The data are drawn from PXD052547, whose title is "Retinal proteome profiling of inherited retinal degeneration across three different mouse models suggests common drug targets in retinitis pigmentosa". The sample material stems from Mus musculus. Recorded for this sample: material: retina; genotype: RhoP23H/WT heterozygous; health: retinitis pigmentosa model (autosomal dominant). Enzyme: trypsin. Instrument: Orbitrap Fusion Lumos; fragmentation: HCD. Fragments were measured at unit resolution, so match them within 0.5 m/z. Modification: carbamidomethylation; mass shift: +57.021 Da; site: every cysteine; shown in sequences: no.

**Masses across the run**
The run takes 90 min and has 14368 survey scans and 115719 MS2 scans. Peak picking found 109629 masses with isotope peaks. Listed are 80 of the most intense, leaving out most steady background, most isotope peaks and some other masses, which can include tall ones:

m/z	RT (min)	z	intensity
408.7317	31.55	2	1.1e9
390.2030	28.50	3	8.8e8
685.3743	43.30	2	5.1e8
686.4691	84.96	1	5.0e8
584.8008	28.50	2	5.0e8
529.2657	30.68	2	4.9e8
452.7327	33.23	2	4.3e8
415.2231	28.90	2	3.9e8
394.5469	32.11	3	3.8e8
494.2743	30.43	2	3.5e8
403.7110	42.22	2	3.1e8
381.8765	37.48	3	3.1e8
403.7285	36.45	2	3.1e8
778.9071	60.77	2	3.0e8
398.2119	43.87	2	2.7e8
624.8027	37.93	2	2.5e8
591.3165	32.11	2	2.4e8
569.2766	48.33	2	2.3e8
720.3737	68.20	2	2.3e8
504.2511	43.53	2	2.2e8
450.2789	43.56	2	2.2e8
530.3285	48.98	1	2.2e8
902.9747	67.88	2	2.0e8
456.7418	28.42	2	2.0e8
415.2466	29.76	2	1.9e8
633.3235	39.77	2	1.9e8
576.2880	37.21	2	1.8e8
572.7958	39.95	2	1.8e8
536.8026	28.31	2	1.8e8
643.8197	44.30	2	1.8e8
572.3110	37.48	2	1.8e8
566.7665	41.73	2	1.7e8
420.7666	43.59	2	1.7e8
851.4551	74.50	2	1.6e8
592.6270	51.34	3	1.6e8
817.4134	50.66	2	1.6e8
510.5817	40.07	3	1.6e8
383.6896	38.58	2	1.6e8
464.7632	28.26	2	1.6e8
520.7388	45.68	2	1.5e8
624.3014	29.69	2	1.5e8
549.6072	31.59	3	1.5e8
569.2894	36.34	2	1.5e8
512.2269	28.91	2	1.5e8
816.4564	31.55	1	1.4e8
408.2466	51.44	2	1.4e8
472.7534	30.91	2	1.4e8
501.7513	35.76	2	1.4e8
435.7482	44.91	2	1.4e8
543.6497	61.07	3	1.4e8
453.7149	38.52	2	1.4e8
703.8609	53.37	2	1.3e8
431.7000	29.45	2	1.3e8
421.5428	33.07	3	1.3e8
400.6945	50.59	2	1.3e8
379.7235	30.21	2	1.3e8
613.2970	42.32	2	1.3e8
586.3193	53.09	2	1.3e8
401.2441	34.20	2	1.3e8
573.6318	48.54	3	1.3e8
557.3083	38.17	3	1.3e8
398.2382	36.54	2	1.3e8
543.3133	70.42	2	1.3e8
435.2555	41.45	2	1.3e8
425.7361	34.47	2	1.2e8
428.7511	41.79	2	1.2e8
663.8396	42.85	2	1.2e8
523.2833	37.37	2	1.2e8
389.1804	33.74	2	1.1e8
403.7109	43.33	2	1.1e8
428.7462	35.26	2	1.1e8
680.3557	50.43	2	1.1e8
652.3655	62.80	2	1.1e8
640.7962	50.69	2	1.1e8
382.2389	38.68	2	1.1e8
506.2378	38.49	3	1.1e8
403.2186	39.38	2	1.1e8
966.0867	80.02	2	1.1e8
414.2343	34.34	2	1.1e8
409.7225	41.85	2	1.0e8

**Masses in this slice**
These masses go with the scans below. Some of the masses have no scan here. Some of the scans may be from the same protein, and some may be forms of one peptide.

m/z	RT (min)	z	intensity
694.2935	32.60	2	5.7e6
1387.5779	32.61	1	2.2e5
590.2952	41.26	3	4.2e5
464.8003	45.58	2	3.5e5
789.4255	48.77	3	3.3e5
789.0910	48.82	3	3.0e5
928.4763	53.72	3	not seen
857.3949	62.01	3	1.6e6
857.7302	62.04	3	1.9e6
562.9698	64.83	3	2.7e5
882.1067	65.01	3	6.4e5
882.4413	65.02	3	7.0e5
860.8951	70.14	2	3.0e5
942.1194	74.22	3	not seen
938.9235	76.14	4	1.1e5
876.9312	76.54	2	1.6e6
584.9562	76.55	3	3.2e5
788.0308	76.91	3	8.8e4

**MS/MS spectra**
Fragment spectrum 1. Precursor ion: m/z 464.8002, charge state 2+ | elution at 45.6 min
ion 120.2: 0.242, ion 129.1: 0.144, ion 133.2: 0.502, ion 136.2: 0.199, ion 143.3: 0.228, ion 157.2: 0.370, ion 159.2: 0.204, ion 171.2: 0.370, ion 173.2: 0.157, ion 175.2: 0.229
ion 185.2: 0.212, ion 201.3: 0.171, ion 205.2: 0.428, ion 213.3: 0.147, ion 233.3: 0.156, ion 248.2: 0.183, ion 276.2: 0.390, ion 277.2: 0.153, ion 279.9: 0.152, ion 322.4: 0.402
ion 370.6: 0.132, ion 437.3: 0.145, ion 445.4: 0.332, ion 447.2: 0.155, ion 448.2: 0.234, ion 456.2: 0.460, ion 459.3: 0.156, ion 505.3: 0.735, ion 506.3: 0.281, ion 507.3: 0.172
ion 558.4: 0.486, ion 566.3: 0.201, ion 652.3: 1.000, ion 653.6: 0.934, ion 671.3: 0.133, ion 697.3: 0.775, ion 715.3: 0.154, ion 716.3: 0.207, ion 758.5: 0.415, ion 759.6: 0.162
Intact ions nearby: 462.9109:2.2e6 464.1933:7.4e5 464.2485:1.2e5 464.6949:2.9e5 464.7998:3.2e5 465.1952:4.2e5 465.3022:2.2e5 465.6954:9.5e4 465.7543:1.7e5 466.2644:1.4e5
Assignment: VASLLVK[+43.0058]R
ID confidence: 90%
Source protein: Hypoxanthine-guanine phosphoribosyltransferase (Hprt1, P00493)
Explained peaks:
558.4,y4
456.2,prec-H2O^2+
758.5,y6
171.2,b2
157.2,y1-H2O
445.4,y3
175.2,y1
759.6,y6 isotope
279.9,y4^2+

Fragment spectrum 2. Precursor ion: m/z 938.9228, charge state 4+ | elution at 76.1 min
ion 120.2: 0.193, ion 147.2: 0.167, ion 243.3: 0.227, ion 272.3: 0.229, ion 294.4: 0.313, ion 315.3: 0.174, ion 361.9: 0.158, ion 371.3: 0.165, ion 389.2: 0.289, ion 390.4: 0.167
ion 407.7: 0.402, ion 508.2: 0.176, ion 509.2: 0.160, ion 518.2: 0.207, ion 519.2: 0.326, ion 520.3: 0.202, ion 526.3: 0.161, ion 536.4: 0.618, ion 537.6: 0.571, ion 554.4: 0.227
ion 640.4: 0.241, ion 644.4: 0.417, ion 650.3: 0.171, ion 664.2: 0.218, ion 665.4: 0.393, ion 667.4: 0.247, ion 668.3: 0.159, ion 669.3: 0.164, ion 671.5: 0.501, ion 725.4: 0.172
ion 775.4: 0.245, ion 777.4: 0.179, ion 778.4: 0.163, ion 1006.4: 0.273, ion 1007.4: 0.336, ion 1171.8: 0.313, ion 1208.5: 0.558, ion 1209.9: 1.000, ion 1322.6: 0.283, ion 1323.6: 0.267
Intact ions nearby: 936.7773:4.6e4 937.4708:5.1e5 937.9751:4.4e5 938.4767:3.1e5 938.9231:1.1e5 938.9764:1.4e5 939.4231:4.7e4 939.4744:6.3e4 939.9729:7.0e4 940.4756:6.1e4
Assignment: GFSKEELETCMVNQSPGCPDYSILSFMGAFHGR via the M+1 peak
ID confidence: 30%
Competing matches: VQRPEDASGGSSPSGTSKSDANRASSGGGGGGLMEEMNK (10%); another sequence or form (60%)
Source protein: 4-aminobutyrate aminotransferase, mitochondrial (Abat, P61922), if the peptide is right
Explained peaks (first sequence):
671.5,y18^3+
644.4,y6
294.4,y5^2+
1322.6,y12
1006.4,y18^2+
1323.6,y12 isotope
775.4,y7
120.2,imm F
650.3,a6

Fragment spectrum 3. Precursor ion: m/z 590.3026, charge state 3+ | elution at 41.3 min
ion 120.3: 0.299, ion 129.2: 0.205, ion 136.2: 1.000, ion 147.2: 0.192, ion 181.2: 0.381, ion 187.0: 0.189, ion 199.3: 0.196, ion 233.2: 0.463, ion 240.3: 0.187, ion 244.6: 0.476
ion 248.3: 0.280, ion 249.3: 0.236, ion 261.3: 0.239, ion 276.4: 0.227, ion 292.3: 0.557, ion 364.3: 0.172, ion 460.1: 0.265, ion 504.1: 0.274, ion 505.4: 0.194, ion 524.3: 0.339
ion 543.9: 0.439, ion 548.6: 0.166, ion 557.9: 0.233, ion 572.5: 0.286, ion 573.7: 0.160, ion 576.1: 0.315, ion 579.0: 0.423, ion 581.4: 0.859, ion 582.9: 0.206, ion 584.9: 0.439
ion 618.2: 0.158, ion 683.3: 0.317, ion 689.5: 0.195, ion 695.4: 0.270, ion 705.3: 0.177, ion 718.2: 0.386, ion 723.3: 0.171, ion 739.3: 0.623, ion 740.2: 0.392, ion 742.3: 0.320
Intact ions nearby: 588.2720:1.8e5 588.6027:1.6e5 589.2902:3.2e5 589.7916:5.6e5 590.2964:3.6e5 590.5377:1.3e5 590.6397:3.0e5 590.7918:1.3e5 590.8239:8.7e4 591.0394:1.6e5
Assignment: YQLSIHK[+43.0058]NPNASEPK
ID confidence: 90%
Source protein: Sodium/potassium-transporting ATPase subunit alpha-1 (Atp1a1, Q8VDN2)
Explained peaks:
136.2,imm Y
739.3,y13^2+
292.3,b2
742.3,y7 or b6
683.3,y12^2+
460.1,y4
582.9,y10^2+
505.4,b8-H2O^2+ or y9-H2O^2+
147.2,y1

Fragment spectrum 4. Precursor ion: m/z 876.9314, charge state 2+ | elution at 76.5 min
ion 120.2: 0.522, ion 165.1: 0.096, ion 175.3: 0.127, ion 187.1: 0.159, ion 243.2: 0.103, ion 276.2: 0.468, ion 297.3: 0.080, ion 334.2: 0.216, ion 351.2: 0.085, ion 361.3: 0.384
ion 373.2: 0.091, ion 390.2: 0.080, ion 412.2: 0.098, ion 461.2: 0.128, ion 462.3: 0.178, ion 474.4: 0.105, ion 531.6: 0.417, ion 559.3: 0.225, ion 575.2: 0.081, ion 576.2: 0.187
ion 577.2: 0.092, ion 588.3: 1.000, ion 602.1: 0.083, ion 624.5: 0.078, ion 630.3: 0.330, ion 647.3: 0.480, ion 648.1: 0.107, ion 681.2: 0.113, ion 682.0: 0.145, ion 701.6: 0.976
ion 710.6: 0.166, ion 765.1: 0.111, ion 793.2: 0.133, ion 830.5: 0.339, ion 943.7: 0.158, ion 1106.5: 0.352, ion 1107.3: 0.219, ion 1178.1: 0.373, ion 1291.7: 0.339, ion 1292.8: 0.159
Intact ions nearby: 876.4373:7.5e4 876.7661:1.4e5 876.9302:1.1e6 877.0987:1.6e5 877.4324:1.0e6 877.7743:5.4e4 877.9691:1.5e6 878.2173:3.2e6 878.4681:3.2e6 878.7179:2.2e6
Assignment: DAFQNAYLELGGLGER
ID confidence: 99%
Source protein: Sodium/potassium-transporting ATPase subunit alpha-1 (Atp1a1, Q8VDN2)
Explained peaks:
588.3,y6
701.6,y7
120.2,imm F
647.3,b6
531.6,y5
361.3,y3
1106.5,y10
830.5,y8
1291.7,y12
630.3,b6-NH3
559.3,b5-NH3
1107.3,y10 isotope
334.2,b3
576.2,b5
462.3,b4
710.6,y13^2+
1292.8,y12 isotope
187.1,b2
943.7,y9
793.2,b7-NH3
175.3,y1
648.1,b6 isotope
474.4,y4
577.2,b5 isotope

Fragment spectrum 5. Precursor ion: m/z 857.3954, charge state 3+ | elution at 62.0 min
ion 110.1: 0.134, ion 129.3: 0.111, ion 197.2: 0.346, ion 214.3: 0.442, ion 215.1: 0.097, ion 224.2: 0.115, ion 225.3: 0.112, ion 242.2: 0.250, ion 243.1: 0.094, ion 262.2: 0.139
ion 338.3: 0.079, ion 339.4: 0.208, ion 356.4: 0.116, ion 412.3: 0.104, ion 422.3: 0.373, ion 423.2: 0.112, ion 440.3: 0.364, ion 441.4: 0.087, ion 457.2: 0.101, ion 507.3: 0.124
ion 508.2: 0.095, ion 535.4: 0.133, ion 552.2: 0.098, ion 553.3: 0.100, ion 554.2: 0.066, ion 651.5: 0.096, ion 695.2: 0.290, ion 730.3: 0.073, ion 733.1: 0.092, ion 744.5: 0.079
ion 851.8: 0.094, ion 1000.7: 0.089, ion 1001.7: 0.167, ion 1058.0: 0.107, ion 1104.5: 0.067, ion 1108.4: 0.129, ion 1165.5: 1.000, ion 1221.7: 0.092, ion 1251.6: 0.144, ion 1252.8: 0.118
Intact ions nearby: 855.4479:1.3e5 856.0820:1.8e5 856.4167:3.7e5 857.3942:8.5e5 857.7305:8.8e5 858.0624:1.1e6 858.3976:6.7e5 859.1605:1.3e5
Assignment: QLNTIQNAEAVHFFCNYEESR
ID confidence: 99%
Source protein: 4-aminobutyrate aminotransferase, mitochondrial (Abat, P61922)
Explained peaks:
1165.5,y19^2+
214.3,a2
440.3,b4-NH3
695.2,y10^2+
242.2,b2
1251.6,y9
262.2,y2
110.1,imm H
1108.4,y18^2+
1252.8,y9 isotope
356.4,b3
224.2,b2-H2O
1058.0,y17^2+
457.2,b4
552.2,b5-H2O
651.5,b12-H2O^2+
851.8,prec-H2O^3+
1221.7,y20^2+
1000.7,y16^2+
441.4,b4-NH3 isotope
338.3,b3-H2O
744.5,y11^2+
1104.5,y8

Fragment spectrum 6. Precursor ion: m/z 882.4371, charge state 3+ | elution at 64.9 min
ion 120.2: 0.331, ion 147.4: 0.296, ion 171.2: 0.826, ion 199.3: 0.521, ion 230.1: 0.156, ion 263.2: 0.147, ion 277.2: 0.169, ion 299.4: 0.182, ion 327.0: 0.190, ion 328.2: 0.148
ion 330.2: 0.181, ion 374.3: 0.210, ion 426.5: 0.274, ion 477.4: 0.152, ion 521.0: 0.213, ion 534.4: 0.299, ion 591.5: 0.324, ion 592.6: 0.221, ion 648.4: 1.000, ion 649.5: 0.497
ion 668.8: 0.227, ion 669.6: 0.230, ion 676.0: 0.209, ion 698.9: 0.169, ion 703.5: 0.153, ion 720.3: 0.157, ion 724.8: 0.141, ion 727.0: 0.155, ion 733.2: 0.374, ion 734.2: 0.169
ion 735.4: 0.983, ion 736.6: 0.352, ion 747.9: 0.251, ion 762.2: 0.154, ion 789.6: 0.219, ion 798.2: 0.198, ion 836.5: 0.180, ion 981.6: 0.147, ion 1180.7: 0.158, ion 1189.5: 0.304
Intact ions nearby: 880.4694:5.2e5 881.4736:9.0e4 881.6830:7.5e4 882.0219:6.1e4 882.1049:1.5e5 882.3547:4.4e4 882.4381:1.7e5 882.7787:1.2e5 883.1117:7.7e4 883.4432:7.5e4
Assignment: VVAGVLHLGN[+0.9840]IDFEEAGSTSGGCNLK
ID confidence: 80%
Competing matches: VVAGVLHLGNIDFEEAGSTSGGCNLK via the M+1 peak (10%)
Source protein: Unconventional myosin-VI (Myo6, Q64331)
Explained peaks (first sequence):
648.4,y6
735.4,y7
171.2,a2
199.3,b2
649.5,y6 isotope
733.2,b14^2+
120.2,imm F
591.5,y5
1189.5,b12
534.4,y4
147.4,y1
426.5,b5
668.8,b13^2+
789.6,b8
374.3,y3
798.2,b15^2+
836.5,y8
1180.7,y12
703.5,y20^3+
724.8,b14-H2O^2+ or b14-NH3^2+

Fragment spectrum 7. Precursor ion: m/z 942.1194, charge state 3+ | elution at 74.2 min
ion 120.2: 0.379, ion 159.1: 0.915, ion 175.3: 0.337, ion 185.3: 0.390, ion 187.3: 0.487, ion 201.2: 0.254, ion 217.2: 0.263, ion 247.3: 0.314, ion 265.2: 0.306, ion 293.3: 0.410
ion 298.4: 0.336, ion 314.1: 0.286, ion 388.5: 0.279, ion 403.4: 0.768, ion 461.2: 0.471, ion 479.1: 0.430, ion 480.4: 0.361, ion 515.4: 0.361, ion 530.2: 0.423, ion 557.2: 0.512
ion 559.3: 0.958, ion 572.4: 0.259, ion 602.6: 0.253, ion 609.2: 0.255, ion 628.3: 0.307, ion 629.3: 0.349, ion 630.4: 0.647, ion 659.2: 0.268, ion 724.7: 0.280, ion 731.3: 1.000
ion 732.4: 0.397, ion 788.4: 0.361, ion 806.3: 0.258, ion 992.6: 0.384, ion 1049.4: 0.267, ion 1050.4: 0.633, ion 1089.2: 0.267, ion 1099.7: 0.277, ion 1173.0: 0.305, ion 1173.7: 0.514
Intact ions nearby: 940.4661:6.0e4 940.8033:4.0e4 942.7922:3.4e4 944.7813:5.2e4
Assignment: LAEEESFPGFVNLNSTETQTAGVIDR
ID confidence: 90%
Source protein: Nesprin-1 (Syne1, Q6ZWR6)
Explained peaks:
731.3,y7
559.3,y5
403.4,y3
630.4,y6
732.4,y7 isotope
185.3,b2
120.2,imm F
175.3,y1
314.1,b3
659.2,b6
1089.2,b20-H2O^2+
572.4,b5
806.3,b7

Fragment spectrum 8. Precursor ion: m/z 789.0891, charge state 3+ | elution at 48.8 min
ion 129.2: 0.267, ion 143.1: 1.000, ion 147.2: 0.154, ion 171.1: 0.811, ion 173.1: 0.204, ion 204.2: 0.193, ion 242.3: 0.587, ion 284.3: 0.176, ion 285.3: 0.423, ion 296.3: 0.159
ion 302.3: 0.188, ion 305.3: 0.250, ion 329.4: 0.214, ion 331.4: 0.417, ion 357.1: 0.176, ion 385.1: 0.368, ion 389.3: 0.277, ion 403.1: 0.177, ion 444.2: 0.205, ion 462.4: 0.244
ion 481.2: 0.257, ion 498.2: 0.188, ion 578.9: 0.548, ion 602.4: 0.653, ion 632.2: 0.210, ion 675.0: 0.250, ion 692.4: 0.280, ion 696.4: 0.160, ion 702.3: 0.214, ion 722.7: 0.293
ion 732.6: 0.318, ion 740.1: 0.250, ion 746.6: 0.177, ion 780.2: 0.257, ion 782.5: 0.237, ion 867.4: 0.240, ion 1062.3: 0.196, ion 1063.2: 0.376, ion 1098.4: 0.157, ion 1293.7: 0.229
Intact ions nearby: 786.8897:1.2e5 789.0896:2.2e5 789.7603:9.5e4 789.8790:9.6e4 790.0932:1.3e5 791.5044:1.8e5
Assignment: GIASTSDPPTANIKPTPVVSTPSK
ID confidence: 90%
Source protein: Nucleoprotein TPR (Tpr, F6ZDS4)
Explained peaks:
143.1,a2
171.1,b2
242.3,b3
578.9,y17^3+
331.4,y3
732.6,y22^3+
129.2,y1-H2O
867.4,y17^2+
329.4,b4
632.2,b7
1098.4,y22^2+
147.2,y1

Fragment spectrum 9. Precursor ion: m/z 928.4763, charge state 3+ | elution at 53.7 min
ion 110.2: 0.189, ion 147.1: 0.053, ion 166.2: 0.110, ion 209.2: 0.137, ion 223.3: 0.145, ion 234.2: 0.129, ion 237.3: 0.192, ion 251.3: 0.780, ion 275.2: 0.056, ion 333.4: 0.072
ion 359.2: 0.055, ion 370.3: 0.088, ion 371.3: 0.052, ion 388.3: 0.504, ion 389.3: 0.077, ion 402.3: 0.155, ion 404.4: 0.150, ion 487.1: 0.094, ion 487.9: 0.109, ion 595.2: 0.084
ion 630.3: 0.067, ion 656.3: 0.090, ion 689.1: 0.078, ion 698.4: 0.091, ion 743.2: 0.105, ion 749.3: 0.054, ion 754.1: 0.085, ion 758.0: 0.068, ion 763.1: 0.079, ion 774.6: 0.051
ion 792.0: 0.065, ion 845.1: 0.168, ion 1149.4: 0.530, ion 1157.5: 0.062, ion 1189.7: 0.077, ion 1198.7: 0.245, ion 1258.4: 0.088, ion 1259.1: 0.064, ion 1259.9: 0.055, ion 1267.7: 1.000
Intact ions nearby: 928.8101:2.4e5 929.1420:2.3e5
Assignment: LHHVSSLAWLDEHTLVTTSHDASVK
ID confidence: 99%
Source protein: WD repeat-containing protein 1 (Wdr1, O88342)
Explained peaks:
251.3,b2
1149.4,y21^2+
1198.7,y22^2+
110.2,imm H
845.1,y23^3+ or b8
404.4,y4
743.2,y7
487.1,b4
698.4,y13^2+
656.3,y6
1258.4,y12
689.1,y13-H2O^2+
1189.7,y22-H2O^2+
1157.5,y11
147.1,y1

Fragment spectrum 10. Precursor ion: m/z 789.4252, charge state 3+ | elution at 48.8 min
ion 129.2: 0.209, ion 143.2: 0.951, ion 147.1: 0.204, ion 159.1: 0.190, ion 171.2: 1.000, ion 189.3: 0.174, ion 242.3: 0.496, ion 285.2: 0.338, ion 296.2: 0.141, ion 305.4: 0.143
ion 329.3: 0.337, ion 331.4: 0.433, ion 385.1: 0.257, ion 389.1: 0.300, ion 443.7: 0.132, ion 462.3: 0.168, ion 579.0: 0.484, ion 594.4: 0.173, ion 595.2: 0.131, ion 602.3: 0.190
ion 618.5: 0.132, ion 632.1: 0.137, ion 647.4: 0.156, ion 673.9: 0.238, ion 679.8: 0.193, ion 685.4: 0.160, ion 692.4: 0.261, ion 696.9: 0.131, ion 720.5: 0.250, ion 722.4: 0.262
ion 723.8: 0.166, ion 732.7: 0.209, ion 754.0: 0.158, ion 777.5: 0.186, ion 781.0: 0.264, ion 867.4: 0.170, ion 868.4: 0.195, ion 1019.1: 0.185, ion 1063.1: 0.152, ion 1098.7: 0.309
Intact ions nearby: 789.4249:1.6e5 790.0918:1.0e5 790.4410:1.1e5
Assignment: GIASTSDPPTANIKPTPVVSTPSK via the M+1 peak
ID confidence: 70%
Competing matches: GIASTSDPPTAN[+0.9840]IKPTPVVSTPSK (5%); another sequence or form (25%)
Source protein: Nucleoprotein TPR (Tpr, F6ZDS4), if the peptide is right
Explained peaks (first sequence):
171.2,b2
143.2,a2
242.3,b3
579.0,y17^3+
331.4,y3
329.3,b4
129.2,y1-H2O
732.7,y22^3+
147.1,y1
679.8,y20^3+
1019.1,y20^2+
618.5,y6

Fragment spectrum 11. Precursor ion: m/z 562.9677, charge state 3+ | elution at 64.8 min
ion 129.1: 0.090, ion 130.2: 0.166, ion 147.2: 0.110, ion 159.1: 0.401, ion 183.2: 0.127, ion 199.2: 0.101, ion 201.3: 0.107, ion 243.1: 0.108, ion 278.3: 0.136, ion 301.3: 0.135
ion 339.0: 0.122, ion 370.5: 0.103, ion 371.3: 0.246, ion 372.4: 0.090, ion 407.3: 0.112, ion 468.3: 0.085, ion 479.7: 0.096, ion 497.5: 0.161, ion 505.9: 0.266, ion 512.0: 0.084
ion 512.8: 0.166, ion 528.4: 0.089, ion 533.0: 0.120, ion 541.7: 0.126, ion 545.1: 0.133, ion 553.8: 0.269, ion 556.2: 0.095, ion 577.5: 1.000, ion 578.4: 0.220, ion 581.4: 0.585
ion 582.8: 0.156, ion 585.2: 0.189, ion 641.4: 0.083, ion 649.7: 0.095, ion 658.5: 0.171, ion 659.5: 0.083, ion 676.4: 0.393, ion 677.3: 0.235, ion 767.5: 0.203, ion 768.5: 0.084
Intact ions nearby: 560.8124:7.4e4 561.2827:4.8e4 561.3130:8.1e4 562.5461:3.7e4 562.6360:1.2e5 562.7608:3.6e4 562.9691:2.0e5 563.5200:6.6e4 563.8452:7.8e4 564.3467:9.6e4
Assignment: KLEPIWNEVGLEMK via the M+1 peak
ID confidence: 80%
Competing matches: KLEPIWN[+0.9840]EVGLEMK (5%)
Source protein: Protein disulfide-isomerase TMX3 (Tmx3, Q8BXZ1)
Explained peaks (first sequence):
577.5,y5
581.4,b5
159.1,imm W
676.4,y6
505.9,b8^2+
371.3,b3
578.4,y5 isotope
767.5,b6
658.5,y11^2+ or y6-H2O
130.2,y1-NH3
278.3,y2
339.0,y6^2+
407.3,y3
147.2,y1
468.3,b4
768.5,b6 isotope

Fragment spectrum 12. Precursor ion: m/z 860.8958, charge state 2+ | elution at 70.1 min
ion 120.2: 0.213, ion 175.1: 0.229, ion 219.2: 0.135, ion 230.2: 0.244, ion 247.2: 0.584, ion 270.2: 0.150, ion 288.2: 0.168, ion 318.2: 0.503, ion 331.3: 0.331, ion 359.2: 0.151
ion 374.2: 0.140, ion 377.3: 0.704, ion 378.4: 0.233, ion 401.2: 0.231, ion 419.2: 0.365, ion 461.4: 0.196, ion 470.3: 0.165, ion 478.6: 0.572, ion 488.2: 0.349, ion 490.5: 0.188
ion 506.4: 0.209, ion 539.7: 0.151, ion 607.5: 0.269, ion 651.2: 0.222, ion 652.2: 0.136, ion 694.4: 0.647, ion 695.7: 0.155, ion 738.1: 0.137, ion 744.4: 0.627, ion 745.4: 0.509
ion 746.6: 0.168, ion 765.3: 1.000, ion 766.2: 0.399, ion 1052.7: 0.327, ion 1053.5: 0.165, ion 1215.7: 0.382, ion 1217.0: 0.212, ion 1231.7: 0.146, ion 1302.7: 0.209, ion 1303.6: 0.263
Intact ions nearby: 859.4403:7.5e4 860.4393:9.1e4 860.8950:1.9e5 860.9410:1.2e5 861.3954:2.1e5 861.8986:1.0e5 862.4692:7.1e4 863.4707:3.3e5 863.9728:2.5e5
Assignment: MDATSYSSIASEFGVR
ID confidence: 99%
Source protein: Protein disulfide-isomerase TMX3 (Tmx3, Q8BXZ1)
Explained peaks:
765.3,y7
694.4,y6
247.2,b2
478.6,y4
318.2,b3
766.2,y7 isotope
1215.7,y11
419.2,b4
488.2,b5-H2O
331.3,y3
1052.7,y10
607.5,y5
401.2,b4-H2O
175.1,y1
651.2,b6-H2O
120.2,imm F
1302.7,y12
506.4,b5
461.4,y4-NH3
1053.5,y10 isotope
738.1,y14^2+
219.2,a2

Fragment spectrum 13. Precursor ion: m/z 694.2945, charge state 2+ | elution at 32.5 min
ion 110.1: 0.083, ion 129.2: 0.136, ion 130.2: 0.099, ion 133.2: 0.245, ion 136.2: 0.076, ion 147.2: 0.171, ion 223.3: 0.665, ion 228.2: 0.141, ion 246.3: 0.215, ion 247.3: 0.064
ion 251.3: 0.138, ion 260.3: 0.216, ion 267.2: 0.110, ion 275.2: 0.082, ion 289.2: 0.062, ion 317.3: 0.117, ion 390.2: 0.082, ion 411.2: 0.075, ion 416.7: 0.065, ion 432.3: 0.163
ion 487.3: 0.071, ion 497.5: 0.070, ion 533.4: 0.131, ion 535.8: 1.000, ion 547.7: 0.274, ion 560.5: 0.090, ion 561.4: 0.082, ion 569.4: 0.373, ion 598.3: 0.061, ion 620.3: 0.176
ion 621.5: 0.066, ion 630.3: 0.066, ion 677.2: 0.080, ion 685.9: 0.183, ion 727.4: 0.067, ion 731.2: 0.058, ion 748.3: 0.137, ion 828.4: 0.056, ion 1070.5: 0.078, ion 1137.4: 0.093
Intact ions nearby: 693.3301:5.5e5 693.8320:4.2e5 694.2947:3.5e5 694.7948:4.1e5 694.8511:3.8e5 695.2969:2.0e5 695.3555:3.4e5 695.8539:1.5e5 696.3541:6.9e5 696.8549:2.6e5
Assignment: SYCNDQSTGDIK
ID confidence: 99%
Source protein: Hypoxanthine-guanine phosphoribosyltransferase (Hprt1, P00493)
Explained peaks:
223.3,a2
569.4,y10^2+
260.3,y2
620.3,y6
147.2,y1
432.3,y4
251.3,b2
748.3,y7
129.2,y1-H2O
533.4,y5
1137.4,y10
560.5,y10-H2O^2+
136.2,imm Y
411.2,b3
497.5,a4
621.5,y6 isotope

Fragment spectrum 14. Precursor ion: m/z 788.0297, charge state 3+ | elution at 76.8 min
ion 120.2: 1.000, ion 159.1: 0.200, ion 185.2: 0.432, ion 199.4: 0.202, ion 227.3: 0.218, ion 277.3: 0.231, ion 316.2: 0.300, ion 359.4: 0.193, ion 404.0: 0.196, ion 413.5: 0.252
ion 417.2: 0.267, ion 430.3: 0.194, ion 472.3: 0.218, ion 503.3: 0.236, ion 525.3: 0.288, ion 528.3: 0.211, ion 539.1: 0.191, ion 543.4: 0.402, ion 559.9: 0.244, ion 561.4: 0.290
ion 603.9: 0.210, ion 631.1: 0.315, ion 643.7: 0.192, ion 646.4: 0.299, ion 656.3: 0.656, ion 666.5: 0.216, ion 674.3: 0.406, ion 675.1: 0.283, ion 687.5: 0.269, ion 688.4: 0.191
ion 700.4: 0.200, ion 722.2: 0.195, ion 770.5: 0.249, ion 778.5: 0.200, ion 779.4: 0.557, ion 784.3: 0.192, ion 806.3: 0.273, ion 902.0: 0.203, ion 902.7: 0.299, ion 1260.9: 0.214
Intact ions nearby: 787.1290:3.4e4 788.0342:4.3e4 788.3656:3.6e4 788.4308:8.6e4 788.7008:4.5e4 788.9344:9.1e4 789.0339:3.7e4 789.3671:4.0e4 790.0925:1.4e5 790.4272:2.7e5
Assignment: unassigned

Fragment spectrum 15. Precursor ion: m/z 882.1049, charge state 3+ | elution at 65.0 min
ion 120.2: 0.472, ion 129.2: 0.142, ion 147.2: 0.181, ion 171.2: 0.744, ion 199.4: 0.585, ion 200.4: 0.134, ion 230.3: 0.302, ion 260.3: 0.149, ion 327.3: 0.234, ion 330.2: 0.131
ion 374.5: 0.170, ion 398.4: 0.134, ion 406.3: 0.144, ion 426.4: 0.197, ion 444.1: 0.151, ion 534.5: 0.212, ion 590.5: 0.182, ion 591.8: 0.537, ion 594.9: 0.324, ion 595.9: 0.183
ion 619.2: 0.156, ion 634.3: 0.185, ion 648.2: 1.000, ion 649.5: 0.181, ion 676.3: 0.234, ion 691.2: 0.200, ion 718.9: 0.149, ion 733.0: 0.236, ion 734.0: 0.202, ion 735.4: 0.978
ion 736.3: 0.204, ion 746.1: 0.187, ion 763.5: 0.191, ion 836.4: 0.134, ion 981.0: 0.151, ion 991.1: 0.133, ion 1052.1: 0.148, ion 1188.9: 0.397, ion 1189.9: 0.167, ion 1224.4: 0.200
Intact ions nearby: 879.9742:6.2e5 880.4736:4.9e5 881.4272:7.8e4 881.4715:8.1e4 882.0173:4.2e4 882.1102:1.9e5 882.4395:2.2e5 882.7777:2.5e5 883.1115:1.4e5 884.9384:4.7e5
Assignment: VVAGVLHLGNIDFEEAGSTSGGCNLK
ID confidence: 99%
Source protein: Unconventional myosin-VI (Myo6, Q64331)
Explained peaks:
648.2,y6
735.4,y7
171.2,a2
199.4,b2
120.2,imm F
1188.9,b12
594.9,b12^2+
733.0,b14^2+
676.3,b7
327.3,b4
534.5,y4
736.3,y7 isotope
426.4,b5
147.2,y1
374.5,y3
1189.9,b12 isotope
260.3,y2
129.2,y1-H2O
836.4,y8
398.4,a5

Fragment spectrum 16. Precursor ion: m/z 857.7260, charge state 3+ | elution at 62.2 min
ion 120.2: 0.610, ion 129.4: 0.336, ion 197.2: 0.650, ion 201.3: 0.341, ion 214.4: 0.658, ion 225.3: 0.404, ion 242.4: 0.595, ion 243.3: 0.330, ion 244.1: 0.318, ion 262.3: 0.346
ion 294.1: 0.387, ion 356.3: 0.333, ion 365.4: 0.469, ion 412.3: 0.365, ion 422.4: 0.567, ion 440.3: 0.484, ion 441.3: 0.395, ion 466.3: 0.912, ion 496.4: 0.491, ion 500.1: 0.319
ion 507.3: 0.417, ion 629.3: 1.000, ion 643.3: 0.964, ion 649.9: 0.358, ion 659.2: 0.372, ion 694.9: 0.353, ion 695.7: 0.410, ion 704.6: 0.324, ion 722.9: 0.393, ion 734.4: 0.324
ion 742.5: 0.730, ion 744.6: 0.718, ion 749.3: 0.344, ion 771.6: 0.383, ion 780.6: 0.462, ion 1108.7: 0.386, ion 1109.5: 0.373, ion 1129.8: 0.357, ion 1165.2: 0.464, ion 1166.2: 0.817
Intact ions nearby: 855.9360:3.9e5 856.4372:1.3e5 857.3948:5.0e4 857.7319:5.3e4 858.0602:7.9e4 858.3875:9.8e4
Assignment: unidentified

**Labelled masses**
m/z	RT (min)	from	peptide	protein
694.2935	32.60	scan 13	SYCNDQSTGDIK	Hprt1
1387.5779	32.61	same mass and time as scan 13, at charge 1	SYCNDQSTGDIK	Hprt1
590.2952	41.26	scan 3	YQLSIHK[+43.0058]NPNASEPK	Atp1a1
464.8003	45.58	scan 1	VASLLVK[+43.0058]R	Hprt1
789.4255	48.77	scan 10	GIASTSDPPTANIKPTPVVSTPSK via the M+1 peak (uncertain)	Tpr, if the peptide is right
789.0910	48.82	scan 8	GIASTSDPPTANIKPTPVVSTPSK	Tpr
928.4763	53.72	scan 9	LHHVSSLAWLDEHTLVTTSHDASVK	Wdr1
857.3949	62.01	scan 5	QLNTIQNAEAVHFFCNYEESR	Abat
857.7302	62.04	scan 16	no label	-
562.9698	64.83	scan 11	KLEPIWNEVGLEMK via the M+1 peak (uncertain)	Tmx3
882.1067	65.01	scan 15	VVAGVLHLGNIDFEEAGSTSGGCNLK	Myo6
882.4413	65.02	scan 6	VVAGVLHLGN[+0.9840]IDFEEAGSTSGGCNLK (uncertain)	Myo6
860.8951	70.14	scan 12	MDATSYSSIASEFGVR	Tmx3
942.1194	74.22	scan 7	LAEEESFPGFVNLNSTETQTAGVIDR	Syne1
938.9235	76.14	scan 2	GFSKEELETCMVNQSPGCPDYSILSFMGAFHGR via the M+1 peak (only a guess)	Abat, if the peptide is right
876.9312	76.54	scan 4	DAFQNAYLELGGLGER	Atp1a1
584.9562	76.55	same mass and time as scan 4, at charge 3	DAFQNAYLELGGLGER	Atp1a1
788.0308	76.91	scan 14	no label	-

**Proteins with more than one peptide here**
- Scans 1 and 13: 2 peptides of Hypoxanthine-guanine phosphoribosyltransferase (Hprt1, P00493). These scans cover residues 104-115 and 160-167 of its 218 residues.
- Scans 3 and 4: 2 peptides of Sodium/potassium-transporting ATPase subunit alpha-1 (Atp1a1, Q8VDN2). These scans cover residues 488-502 and 536-551 of its 1023 residues.
- Scans 11 and 12: 2 peptides of Protein disulfide-isomerase TMX3 (Tmx3, Q8BXZ1). These scans cover residues 61-74 and 85-100 of its 456 residues.